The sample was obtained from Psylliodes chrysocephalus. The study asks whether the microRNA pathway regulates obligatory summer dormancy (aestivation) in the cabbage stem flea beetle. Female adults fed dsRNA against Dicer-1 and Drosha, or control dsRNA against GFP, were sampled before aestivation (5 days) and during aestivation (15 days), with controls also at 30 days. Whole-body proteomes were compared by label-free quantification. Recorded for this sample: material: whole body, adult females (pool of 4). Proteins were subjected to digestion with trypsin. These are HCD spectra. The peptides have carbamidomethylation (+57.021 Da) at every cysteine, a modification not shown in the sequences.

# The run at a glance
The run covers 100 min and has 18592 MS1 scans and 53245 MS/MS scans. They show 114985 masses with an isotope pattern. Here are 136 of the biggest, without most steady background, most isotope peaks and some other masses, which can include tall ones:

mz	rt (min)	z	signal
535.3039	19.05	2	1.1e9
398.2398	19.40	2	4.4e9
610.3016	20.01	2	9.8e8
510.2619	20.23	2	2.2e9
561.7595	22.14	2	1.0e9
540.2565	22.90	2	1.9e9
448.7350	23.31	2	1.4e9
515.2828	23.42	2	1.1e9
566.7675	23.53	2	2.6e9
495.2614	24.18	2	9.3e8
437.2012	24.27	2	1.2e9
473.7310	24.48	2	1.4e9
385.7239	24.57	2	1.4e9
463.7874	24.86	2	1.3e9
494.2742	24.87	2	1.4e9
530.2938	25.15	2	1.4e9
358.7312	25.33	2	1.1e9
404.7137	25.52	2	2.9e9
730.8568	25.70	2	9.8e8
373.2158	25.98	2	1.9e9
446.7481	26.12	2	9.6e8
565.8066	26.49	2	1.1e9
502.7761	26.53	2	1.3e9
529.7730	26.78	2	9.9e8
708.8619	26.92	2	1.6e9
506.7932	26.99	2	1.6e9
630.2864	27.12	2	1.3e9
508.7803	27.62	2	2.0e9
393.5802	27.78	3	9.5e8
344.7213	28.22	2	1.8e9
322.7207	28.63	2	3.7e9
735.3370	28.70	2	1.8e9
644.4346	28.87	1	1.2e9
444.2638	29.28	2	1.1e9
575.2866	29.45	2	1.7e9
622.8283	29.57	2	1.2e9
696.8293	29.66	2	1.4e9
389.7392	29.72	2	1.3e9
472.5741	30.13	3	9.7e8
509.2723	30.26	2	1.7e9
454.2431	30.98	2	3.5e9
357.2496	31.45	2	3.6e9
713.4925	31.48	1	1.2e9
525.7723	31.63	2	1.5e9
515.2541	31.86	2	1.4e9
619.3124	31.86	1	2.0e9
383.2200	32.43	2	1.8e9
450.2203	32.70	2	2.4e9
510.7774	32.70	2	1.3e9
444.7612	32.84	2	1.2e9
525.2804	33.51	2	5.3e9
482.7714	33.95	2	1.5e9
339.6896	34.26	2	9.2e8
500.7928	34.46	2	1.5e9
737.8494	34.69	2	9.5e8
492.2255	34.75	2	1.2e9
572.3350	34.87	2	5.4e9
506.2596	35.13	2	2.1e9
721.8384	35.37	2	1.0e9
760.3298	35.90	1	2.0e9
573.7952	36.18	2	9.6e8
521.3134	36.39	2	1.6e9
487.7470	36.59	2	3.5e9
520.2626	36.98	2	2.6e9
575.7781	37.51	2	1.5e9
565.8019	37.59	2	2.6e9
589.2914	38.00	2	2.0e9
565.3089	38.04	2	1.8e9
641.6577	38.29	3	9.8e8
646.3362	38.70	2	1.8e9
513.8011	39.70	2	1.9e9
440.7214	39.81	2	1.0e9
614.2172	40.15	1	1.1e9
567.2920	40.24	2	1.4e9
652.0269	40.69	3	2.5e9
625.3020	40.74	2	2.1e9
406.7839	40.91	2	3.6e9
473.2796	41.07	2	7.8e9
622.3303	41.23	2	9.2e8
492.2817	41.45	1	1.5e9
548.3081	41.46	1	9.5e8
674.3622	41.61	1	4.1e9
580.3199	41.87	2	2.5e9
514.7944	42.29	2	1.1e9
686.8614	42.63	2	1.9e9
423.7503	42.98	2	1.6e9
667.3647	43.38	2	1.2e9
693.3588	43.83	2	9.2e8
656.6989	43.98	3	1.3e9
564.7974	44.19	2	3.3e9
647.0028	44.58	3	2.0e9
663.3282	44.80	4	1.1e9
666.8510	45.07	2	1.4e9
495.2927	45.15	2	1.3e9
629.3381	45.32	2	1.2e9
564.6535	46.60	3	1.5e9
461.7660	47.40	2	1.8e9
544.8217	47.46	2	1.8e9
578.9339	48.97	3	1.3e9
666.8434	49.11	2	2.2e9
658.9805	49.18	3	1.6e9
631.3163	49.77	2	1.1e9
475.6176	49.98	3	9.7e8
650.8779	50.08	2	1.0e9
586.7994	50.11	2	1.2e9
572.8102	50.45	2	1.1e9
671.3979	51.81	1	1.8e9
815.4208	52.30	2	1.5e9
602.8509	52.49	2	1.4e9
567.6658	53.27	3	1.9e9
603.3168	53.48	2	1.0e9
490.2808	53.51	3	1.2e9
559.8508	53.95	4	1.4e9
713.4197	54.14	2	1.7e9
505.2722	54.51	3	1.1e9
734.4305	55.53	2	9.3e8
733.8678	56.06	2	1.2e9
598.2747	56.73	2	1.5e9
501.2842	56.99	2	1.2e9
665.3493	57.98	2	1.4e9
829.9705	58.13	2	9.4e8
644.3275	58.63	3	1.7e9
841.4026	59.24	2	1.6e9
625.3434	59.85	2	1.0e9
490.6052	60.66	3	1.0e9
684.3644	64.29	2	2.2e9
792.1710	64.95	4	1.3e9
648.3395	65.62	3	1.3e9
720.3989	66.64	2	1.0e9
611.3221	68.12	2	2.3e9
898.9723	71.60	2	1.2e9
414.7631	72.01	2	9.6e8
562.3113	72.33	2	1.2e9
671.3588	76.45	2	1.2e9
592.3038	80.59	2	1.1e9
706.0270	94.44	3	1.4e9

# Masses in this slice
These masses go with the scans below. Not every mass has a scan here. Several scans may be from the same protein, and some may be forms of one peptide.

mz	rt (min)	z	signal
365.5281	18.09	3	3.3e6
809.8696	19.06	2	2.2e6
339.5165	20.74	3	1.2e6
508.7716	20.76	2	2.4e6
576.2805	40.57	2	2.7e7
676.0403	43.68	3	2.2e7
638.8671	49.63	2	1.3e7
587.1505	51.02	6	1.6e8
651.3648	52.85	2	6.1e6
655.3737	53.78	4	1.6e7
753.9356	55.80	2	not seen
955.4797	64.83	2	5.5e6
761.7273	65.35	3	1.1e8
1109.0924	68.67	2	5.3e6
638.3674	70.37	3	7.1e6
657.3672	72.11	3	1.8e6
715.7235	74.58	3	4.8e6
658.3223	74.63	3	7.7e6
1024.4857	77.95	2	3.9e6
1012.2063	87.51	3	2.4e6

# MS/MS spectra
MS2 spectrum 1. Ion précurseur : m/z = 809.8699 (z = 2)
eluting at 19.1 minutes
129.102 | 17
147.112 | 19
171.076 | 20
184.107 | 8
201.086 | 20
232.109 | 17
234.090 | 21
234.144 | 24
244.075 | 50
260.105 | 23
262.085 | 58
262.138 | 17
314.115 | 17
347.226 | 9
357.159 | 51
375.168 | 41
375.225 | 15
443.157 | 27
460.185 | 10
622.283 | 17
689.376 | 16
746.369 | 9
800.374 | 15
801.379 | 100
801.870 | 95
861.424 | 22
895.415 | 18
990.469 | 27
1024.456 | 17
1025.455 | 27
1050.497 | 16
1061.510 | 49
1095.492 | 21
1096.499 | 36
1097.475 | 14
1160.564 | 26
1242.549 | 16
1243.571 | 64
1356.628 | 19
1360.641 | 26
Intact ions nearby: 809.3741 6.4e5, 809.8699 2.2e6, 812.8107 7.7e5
Peak labels: none made
Possible identities: none found

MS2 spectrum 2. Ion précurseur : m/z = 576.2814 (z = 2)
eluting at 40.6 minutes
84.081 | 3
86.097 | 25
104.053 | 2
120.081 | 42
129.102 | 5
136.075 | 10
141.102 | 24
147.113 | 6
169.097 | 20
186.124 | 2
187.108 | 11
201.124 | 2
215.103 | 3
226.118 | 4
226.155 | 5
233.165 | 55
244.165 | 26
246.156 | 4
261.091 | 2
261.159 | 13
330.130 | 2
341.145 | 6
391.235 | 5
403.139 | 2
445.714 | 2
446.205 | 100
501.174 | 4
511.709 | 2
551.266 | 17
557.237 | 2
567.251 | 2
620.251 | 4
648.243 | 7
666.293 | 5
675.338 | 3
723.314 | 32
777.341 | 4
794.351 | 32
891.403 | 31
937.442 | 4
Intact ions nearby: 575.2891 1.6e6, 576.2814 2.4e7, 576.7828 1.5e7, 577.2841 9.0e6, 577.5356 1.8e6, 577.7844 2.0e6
Peak labels: none made
Possible identities: none found

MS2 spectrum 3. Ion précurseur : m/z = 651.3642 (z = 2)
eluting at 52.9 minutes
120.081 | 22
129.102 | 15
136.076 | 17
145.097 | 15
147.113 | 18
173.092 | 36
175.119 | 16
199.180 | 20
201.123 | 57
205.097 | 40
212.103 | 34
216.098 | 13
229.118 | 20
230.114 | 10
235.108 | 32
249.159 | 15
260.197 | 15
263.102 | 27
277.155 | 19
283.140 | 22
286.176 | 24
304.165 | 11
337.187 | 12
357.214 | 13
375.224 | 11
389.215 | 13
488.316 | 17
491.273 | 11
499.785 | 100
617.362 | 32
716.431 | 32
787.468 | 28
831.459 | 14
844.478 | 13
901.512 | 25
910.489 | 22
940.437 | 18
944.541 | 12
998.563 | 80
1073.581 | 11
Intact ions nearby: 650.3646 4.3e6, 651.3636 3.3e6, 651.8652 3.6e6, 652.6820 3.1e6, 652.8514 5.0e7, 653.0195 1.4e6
Peak labels: y1 +R = 175.119, y4 +TIV = 488.316, y5 +E = 617.362, y6 +V = 716.431, y7 +A = 787.468, y8 +N = 901.512, y9 +P = 998.563, y9++ = 499.785, b2 +FG = 205.097, b3 +V = 304.165, y9-NH3++ = 491.273, int. VE-CO = 201.123, int. PN = 212.103, int. VE = 229.118, int. PNA = 283.140, imm F = 120.081
Possible identities: {"FGVPNAVETIVR": "99%"}
Source protein: Innexin (inx, A0A9P0CM81)

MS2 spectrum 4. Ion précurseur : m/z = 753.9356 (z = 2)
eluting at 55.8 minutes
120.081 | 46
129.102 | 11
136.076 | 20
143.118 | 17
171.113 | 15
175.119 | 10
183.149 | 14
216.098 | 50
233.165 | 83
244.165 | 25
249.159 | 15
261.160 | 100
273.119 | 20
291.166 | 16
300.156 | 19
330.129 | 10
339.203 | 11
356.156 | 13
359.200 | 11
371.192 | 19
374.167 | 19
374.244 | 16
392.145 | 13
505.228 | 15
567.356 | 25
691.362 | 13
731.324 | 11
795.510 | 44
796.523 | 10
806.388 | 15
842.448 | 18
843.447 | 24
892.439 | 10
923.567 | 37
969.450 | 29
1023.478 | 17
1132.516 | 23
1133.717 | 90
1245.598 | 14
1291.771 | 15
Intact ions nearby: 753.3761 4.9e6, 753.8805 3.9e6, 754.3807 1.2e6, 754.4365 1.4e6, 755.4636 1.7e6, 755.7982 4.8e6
Peak labels: y1 +R = 175.119, y3 +SP = 359.200, y7 = 795.510, y9 +GA = 923.567, y11++ +PL = 567.356, y13 +GT = 1291.771, b2 +SQ = 216.098, b3 +G = 273.119, b4 +T = 374.167, b4-H2O = 356.156, int. PLGA = 339.203
Possible identities: {"SQGTPLGAPLILSPR": "99%"}
Source protein: K Homology domain-containing protein (PSYICH_LOCUS8417, A0A9P0GEJ7)

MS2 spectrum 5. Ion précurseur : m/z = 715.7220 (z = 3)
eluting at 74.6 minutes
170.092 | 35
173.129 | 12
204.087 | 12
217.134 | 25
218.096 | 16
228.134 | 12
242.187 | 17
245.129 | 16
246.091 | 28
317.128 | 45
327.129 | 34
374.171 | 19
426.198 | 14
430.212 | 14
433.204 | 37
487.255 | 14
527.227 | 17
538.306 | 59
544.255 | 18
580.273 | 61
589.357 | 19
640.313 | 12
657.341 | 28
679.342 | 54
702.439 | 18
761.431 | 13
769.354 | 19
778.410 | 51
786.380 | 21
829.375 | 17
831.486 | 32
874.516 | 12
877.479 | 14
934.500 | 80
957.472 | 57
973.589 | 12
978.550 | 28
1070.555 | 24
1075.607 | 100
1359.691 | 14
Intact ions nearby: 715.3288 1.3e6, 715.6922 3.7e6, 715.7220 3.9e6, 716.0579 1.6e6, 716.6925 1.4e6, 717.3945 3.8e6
Peak labels: y5 = 589.357, y6 +I = 702.439, y7 +E = 831.486, y8 +F = 978.550, y9 +P = 1075.607, y9++ = 538.306, b2 +LK = 242.187, b8 = 957.472, b9 +I = 1070.555, int. PFE = 374.171, int. EIPF = 487.255
Possible identities: {"LKPISECEIPFEILDTLK": "90%"}
Source protein: Large ribosomal subunit protein mL40 (PSYICH_LOCUS9514, A0A9P0D188)

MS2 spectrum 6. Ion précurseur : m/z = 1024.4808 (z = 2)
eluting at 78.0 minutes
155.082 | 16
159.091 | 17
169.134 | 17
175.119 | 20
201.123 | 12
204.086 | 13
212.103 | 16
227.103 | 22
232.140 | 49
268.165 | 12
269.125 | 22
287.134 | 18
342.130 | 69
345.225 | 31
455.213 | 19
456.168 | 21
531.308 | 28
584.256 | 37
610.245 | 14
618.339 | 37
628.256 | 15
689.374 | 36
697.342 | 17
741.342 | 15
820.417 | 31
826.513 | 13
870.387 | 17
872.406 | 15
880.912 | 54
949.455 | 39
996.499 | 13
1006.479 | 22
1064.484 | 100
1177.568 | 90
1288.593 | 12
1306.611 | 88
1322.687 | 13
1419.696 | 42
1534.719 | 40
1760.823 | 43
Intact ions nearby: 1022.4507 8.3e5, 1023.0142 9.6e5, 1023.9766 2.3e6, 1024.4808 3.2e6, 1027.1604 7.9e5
Peak labels: y1 +R = 175.119, y2 +G = 232.140, y3 +L = 345.225, y4 +W = 531.308, y5 +S = 618.339, y6 +A = 689.374, y7 +M = 820.417, y8 +E = 949.455, y9 +D = 1064.484, y10 +I = 1177.568, y11 +E = 1306.611, y12 +L = 1419.696, y13 +D = 1534.719, y15 +PE = 1760.823, y15++ = 880.912, b3 +ATN = 287.134, b6 +PED = 628.256, b7 +L = 741.342, b8 +E = 870.387, y11-H2O = 1288.593, y15-NH3++ = 872.406, b2-H2O = 155.082, b3-H2O = 269.125, b6-H2O = 610.245, int. NP = 212.103, int. PE = 227.103, int. PED = 342.130, int. PEDL = 455.213, int. PEDLE = 584.256, int. PEDLEI = 697.342, imm W = 159.091
Possible identities: {"ATNPEDLEIDEMASWLGR isolated at M+1": "99%"}
Source protein: TOM1-like protein 2 (PSYICH_LOCUS3238, A0A9P0CEP8)

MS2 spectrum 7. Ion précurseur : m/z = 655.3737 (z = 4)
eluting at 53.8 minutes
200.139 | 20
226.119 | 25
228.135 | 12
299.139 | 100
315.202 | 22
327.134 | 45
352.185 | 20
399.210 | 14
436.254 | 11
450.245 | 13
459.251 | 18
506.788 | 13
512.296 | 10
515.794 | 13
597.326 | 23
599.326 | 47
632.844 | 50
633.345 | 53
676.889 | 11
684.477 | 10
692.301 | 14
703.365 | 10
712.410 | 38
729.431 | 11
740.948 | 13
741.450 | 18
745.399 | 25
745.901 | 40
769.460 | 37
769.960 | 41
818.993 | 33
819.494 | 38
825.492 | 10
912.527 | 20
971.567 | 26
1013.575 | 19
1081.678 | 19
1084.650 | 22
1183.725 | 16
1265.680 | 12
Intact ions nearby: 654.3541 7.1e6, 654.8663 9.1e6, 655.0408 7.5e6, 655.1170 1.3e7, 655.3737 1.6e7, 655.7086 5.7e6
Peak labels: y3 +SHR = 399.210, y4 +I = 512.296, y5 +S = 599.326, y6 +L = 712.410, y7 +L = 825.492, y8 +S = 912.527, y9 +T = 1013.575, b6 = 703.365, b6++ = 352.185, b8++ +LT = 459.251, b9++ +I = 515.794, b10++ +Y = 597.326, b11++ +A = 632.844, b13++ +PQ = 745.399, b8-H2O++ = 450.245, b9-H2O++ = 506.788, b11++ iso1 = 633.345, b13++ iso1 = 745.901
Possible identities: {"RPQSPHLTIYAPQLTSLLSISHR isolated at M+3": "90%"}
Source protein: Succinate dehydrogenase cytochrome b560 subunit, mitochondrial (PSYICH_LOCUS14747, A0A9P0D929)

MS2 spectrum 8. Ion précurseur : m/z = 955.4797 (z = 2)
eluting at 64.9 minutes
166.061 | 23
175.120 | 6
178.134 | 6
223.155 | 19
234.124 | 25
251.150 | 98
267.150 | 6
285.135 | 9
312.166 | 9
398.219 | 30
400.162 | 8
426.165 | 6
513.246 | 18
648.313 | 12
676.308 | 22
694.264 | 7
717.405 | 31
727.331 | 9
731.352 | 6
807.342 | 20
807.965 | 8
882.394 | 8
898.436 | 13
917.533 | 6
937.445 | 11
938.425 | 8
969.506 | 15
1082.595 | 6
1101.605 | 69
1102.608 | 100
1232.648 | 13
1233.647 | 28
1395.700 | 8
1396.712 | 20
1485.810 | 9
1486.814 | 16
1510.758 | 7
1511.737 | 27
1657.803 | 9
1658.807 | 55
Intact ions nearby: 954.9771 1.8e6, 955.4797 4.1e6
Peak labels: none made
Possible identities: unassigned

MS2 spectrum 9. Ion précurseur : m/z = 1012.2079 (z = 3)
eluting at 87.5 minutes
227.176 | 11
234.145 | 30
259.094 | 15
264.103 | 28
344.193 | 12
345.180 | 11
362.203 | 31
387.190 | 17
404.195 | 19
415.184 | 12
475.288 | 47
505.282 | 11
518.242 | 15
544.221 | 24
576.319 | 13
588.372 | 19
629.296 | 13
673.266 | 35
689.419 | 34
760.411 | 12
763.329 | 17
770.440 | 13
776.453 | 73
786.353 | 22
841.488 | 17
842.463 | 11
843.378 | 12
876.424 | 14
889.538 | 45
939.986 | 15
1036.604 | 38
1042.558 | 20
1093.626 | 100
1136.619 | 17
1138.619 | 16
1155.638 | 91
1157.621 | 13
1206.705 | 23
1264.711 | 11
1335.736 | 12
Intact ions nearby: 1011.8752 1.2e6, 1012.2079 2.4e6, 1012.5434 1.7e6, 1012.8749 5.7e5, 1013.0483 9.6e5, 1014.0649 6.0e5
Peak labels: y2 +SK = 234.145, y3 +Q = 362.203, y4 +L = 475.288, y5 +L = 588.372, y6 +T = 689.419, y7 +S = 776.453, y8 +L = 889.538, y9 +F = 1036.604, y10 +G = 1093.626, y11 +L = 1206.705, y17++ = 939.986, b2 +LL = 227.176, b7 = 770.440, b8 +A = 841.488, b10 +SN = 1042.558, b11 +L = 1155.638, y3-H2O = 344.193, y3-NH3 = 345.180, b11-NH3 = 1138.619, int. EE = 259.094, int. PSTE = 415.184, int. PSTEEE = 673.266
Possible identities: {"LLSSLQQASNLPSTEEELGFLSTLLQSK isolated at M+1": "99%"}
Source protein: MAGUK p55 subfamily member 7 (PSYICH_LOCUS13123, A0A9P0D6T4)

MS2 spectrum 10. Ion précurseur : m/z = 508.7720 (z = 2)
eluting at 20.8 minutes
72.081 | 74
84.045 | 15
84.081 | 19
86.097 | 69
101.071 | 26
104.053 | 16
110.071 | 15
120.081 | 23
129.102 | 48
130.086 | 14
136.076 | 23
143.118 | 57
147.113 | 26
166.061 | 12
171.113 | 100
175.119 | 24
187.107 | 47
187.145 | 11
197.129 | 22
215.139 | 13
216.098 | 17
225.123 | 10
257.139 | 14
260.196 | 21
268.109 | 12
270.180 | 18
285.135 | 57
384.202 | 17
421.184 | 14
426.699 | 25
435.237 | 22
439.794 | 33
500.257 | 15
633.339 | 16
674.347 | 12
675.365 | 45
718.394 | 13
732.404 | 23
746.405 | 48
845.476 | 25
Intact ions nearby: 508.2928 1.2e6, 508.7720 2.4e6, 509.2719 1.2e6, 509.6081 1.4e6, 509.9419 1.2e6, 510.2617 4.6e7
Peak labels: y1 +K = 147.113, y3 +CN = 421.184, y5 +LV = 633.339, y6 +V = 732.404, y7++ +H = 435.237, b2 +FH = 285.135, b3 +V = 384.202, y1-H2O = 129.102, y1-NH3 = 130.086, a2 = 257.139, precursor-NH3++ = 500.257, imm V = 72.081, imm K-NH3 = 84.081, imm L/I = 86.097, imm H = 110.071, imm F = 120.081
Possible identities: {"FHVLVCNK": "99%"}
Source protein: TOM1-like protein 2 (PSYICH_LOCUS3238, A0A9P0CEP8)

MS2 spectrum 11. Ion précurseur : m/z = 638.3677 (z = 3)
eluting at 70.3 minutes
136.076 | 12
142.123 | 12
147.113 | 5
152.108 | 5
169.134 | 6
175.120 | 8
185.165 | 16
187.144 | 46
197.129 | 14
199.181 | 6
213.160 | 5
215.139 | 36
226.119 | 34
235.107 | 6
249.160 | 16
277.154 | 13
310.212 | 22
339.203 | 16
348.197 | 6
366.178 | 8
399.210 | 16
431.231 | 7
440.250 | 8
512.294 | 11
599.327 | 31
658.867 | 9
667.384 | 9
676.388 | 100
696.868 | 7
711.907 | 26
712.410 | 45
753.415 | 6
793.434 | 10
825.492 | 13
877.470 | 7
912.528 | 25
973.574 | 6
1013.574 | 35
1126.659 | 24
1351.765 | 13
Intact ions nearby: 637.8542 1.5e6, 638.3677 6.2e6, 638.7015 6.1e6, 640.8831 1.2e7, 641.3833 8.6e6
Peak labels: y1 +R = 175.120, y3 +SH = 399.210, y4 +I = 512.294, y5 +S = 599.327, y6 +L = 712.410, y7 +L = 825.492, y8 +S = 912.528, y9 +T = 1013.574, y10 +L = 1126.659, y12 +PQ = 1351.765, y12++ = 676.388, y13++ +A = 711.907, y14++ +Y = 793.434, b2 +LT = 215.139, y6-NH3++ = 348.197, y12-H2O++ = 667.384, b2-H2O = 197.129, b3-H2O = 310.212, a2 = 187.144, int. PQ = 226.119, int. YA = 235.107, int. IY-CO = 249.160, int. IY = 277.154, int. PQL = 339.203, int. PQLT = 440.250, imm Y = 136.076
Possible identities: {"LTIYAPQLTSLLSISHR": "99%"}
Source protein: Succinate dehydrogenase cytochrome b560 subunit, mitochondrial (PSYICH_LOCUS14747, A0A9P0D929)

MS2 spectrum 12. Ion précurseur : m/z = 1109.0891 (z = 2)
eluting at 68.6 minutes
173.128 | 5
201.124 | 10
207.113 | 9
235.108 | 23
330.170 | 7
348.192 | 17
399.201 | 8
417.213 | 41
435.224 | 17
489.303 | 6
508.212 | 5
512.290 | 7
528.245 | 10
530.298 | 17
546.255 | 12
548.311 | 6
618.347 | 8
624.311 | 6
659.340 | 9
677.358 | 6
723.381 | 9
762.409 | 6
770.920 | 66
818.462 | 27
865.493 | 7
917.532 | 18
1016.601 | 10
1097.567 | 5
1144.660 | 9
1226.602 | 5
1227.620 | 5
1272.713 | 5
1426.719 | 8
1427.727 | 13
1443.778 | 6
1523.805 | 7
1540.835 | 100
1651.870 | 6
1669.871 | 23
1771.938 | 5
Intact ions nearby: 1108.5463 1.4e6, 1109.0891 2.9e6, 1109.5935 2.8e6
Peak labels: y4 = 489.303, y5 +E = 618.347, y7 +SL = 818.462, y8 +V = 917.532, y9 +V = 1016.601, y10 +Q = 1144.660, y11 +Q = 1272.713, y13 +GN = 1443.778, y14 +P = 1540.835, y14++ = 770.920, y15 +E = 1669.871, b2 +SF = 235.108, b3 +L = 348.192, b4 +S = 435.224, b5 +I = 548.311, b6 +E = 677.358, y14-NH3 = 1523.805, y14-NH3++ = 762.409, y15-H2O = 1651.870, b4-H2O = 417.213, b5-H2O = 530.298, b6-H2O = 659.340, a2 = 207.113, int. LS-CO = 173.128, int. LS = 201.124, int. PGNQQV = 624.311
Possible identities: {"SFLSIEPGNQQVVSLEQTIK": "99%"}
Source protein: Mitochondrial fission 1 protein (PSYICH_LOCUS608, A0A9P0CC70)

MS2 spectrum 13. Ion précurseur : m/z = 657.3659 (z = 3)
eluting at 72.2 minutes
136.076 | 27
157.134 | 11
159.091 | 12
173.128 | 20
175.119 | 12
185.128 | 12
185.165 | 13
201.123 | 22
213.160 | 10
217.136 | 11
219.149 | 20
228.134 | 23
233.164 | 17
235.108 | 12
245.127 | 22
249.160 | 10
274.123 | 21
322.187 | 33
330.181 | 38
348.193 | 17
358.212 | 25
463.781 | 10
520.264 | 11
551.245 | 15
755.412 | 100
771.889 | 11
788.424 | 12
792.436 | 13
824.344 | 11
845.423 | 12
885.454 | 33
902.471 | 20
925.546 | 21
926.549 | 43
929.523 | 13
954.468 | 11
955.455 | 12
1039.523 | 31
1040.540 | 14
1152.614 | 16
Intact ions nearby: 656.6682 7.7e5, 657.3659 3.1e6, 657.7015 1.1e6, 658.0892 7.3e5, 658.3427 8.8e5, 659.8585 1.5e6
Peak labels: y1 +R = 175.119, y7 = 788.424, y8 +N = 902.471, y9 +H = 1039.523, y9++ = 520.264, y10 +L = 1152.614, y13++ +PFL = 755.412, b2 +IS = 201.123, b3 +F = 348.193, y2-NH3 = 245.127, y8-NH3 = 885.454, b3-H2O = 330.181, a2 = 173.128, int. SF = 235.108, int. FIP = 358.212
Possible identities: {"ISFIPFLLHNTNPLTSR": "99%"}
Source protein: SRCR domain-containing protein (PSYICH_LOCUS14755, A0A9P0GFS1)

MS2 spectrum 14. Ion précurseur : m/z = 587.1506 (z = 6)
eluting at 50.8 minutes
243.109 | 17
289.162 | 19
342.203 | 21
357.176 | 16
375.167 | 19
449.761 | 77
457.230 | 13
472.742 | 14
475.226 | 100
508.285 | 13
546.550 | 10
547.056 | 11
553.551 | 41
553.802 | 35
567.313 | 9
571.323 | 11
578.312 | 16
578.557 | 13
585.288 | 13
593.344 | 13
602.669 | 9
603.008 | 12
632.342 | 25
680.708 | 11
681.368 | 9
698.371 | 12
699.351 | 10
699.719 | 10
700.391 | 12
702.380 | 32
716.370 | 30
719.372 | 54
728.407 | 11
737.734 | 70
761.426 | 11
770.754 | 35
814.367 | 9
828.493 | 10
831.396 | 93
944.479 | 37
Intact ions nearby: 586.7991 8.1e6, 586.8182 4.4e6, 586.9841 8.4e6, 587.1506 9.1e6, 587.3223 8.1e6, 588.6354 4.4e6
Peak labels: none made
Possible identities: no peptide assigned
Several fragments fit a peptide of similar m/z: DLLDQIGEGGR, charge 2, m/z 586.80; its peaks: y3 = 289.162, b3 = 342.203, b4 = 457.230, y5 = 475.226, b5 = 585.288, b6 = 698.371, y7 = 716.370, y8 = 831.396, y9 = 944.479

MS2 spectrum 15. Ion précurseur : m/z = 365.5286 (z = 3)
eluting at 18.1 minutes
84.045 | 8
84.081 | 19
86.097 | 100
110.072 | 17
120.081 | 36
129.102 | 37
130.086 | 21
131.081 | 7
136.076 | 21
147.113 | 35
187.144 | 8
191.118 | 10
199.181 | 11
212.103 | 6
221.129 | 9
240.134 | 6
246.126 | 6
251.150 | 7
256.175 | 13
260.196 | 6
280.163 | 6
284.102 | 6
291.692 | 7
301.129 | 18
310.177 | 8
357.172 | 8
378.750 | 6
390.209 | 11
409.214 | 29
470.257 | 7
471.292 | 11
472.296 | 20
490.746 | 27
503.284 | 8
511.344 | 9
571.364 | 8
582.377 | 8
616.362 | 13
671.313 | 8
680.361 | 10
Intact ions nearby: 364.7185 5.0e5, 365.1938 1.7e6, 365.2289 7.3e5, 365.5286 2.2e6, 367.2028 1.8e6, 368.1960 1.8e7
Peak labels: y1 +K = 147.113, y2 +Y = 310.177, y5 +EQL = 680.361, y6++ +H = 409.214, y7++ +Y = 490.746, b5 = 671.313, y1-H2O = 129.102, y1-NH3 = 130.086, int. YH = 301.129, imm E-H2O = 84.045, imm K-NH3 = 84.081, imm L/I = 86.097, imm H = 110.072, imm Y = 136.076
Possible identities: {"IYHEQLYK isolated at M+1": "99%"}
Source protein: Mitochondrial fission 1 protein (PSYICH_LOCUS608, A0A9P0CC70)

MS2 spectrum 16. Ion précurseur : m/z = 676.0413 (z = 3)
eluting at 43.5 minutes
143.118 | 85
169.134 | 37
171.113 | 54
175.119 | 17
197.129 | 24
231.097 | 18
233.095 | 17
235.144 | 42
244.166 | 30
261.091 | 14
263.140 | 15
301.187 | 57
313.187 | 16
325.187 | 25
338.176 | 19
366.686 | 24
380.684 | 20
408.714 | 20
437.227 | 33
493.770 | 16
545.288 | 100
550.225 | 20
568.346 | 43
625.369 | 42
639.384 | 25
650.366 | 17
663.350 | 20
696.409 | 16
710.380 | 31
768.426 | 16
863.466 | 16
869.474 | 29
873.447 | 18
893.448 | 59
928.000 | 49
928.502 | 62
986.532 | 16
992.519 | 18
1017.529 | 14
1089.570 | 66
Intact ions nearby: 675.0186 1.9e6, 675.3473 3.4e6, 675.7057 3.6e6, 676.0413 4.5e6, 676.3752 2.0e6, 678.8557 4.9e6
Peak labels: none made
Possible identities: none found

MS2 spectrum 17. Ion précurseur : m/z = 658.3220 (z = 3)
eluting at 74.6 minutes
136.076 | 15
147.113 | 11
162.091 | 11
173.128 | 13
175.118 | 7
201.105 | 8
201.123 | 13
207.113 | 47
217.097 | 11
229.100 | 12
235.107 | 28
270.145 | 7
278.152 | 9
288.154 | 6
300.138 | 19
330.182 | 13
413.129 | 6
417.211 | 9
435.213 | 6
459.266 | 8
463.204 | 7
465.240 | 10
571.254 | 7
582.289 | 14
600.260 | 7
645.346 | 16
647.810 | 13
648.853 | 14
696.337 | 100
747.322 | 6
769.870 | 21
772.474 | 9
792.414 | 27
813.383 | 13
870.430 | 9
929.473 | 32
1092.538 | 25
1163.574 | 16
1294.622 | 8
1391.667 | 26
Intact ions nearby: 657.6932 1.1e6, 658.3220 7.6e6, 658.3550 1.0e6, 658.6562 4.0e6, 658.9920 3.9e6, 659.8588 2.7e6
Peak labels: y1 +R = 175.118, y4 +NGI = 459.266, y5 +W = 645.346, y6 +F = 792.414, y7 +H = 929.473, y7++ = 465.240, y8 +Y = 1092.538, y9 +A = 1163.574, y10 +M = 1294.622, y10++ = 647.810, y11 +P = 1391.667, y11++ = 696.337, y12++ +F = 769.870, y13++ +S = 813.383, b2 +FS = 235.107, b5 +LSF = 582.289, b2-H2O = 217.097, b3-H2O = 330.182, b4-H2O = 417.211, a2 = 207.113, int. SL-CO = 173.128, int. PM-CO = 201.105, int. SL = 201.123, int. PM = 229.100, int. SLS-H2O = 270.145, int. SLS = 288.154, int. PMA = 300.138, int. SFPM = 463.204, int. PMAYH = 600.260, imm Y = 136.076
Possible identities: {"FSLSFPMAYHFWNGIR": "99%"}
Source protein: Succinate dehydrogenase cytochrome b560 subunit, mitochondrial (PSYICH_LOCUS14747, A0A9P0D929)

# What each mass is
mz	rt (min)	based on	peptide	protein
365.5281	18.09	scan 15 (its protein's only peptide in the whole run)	IYHEQLYK isolated at M+1	Mitochondrial fission 1 protein (A0A9P0CC70) (rests on one peptide)
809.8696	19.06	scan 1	unassigned	-
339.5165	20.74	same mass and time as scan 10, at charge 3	FHVLVCNK	TOM1-like protein 2 (A0A9P0CEP8)
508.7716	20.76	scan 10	FHVLVCNK	TOM1-like protein 2 (A0A9P0CEP8)
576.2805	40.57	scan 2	unassigned	-
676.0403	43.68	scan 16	unassigned	-
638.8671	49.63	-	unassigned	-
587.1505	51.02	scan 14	unassigned	-
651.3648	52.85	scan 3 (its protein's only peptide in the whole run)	FGVPNAVETIVR	inx (rests on one peptide)
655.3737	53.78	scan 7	RPQSPHLTIYAPQLTSLLSISHR isolated at M+3	Succinate dehydrogenase cytochrome b560 subunit, mitochondrial (A0A9P0D929)
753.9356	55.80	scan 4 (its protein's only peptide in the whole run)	SQGTPLGAPLILSPR	K Homology domain-containing protein (A0A9P0GEJ7) (rests on one peptide)
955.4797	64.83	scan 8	unassigned	-
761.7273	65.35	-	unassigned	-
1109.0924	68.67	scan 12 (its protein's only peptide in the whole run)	SFLSIEPGNQQVVSLEQTIK	Mitochondrial fission 1 protein (A0A9P0CC70) (rests on one peptide)
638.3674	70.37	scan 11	LTIYAPQLTSLLSISHR	Succinate dehydrogenase cytochrome b560 subunit, mitochondrial (A0A9P0D929)
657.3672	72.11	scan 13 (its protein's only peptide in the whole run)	ISFIPFLLHNTNPLTSR	SRCR domain-containing protein (A0A9P0GFS1) (rests on one peptide)
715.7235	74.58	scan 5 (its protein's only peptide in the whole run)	LKPISECEIPFEILDTLK	Large ribosomal subunit protein mL40 (A0A9P0D188) (rests on one peptide)
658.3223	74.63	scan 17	FSLSFPMAYHFWNGIR	Succinate dehydrogenase cytochrome b560 subunit, mitochondrial (A0A9P0D929)
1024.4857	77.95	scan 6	ATNPEDLEIDEMASWLGR isolated at M+1	TOM1-like protein 2 (A0A9P0CEP8)
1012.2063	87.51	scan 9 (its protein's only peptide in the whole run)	LLSSLQQASNLPSTEEELGFLSTLLQSK isolated at M+1	MAGUK p55 subfamily member 7 (A0A9P0D6T4) (rests on one peptide)

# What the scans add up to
- Scans 6 and 10: 2 peptides of TOM1-like protein 2 (PSYICH_LOCUS3238, A0A9P0CEP8). These scans cover residues 91-98 and 420-437 of its 489 residues.
- Scans 7, 11 and 17: 3 peptides of Succinate dehydrogenase cytochrome b560 subunit, mitochondrial (PSYICH_LOCUS14747, A0A9P0D929). These scans cover residues 54-76 and 120-135 of its 171 residues.
- Scans 12 and 15: 2 peptides of Mitochondrial fission 1 protein (PSYICH_LOCUS608, A0A9P0CC70). These scans cover residues 20-27 and 95-114 of its 151 residues.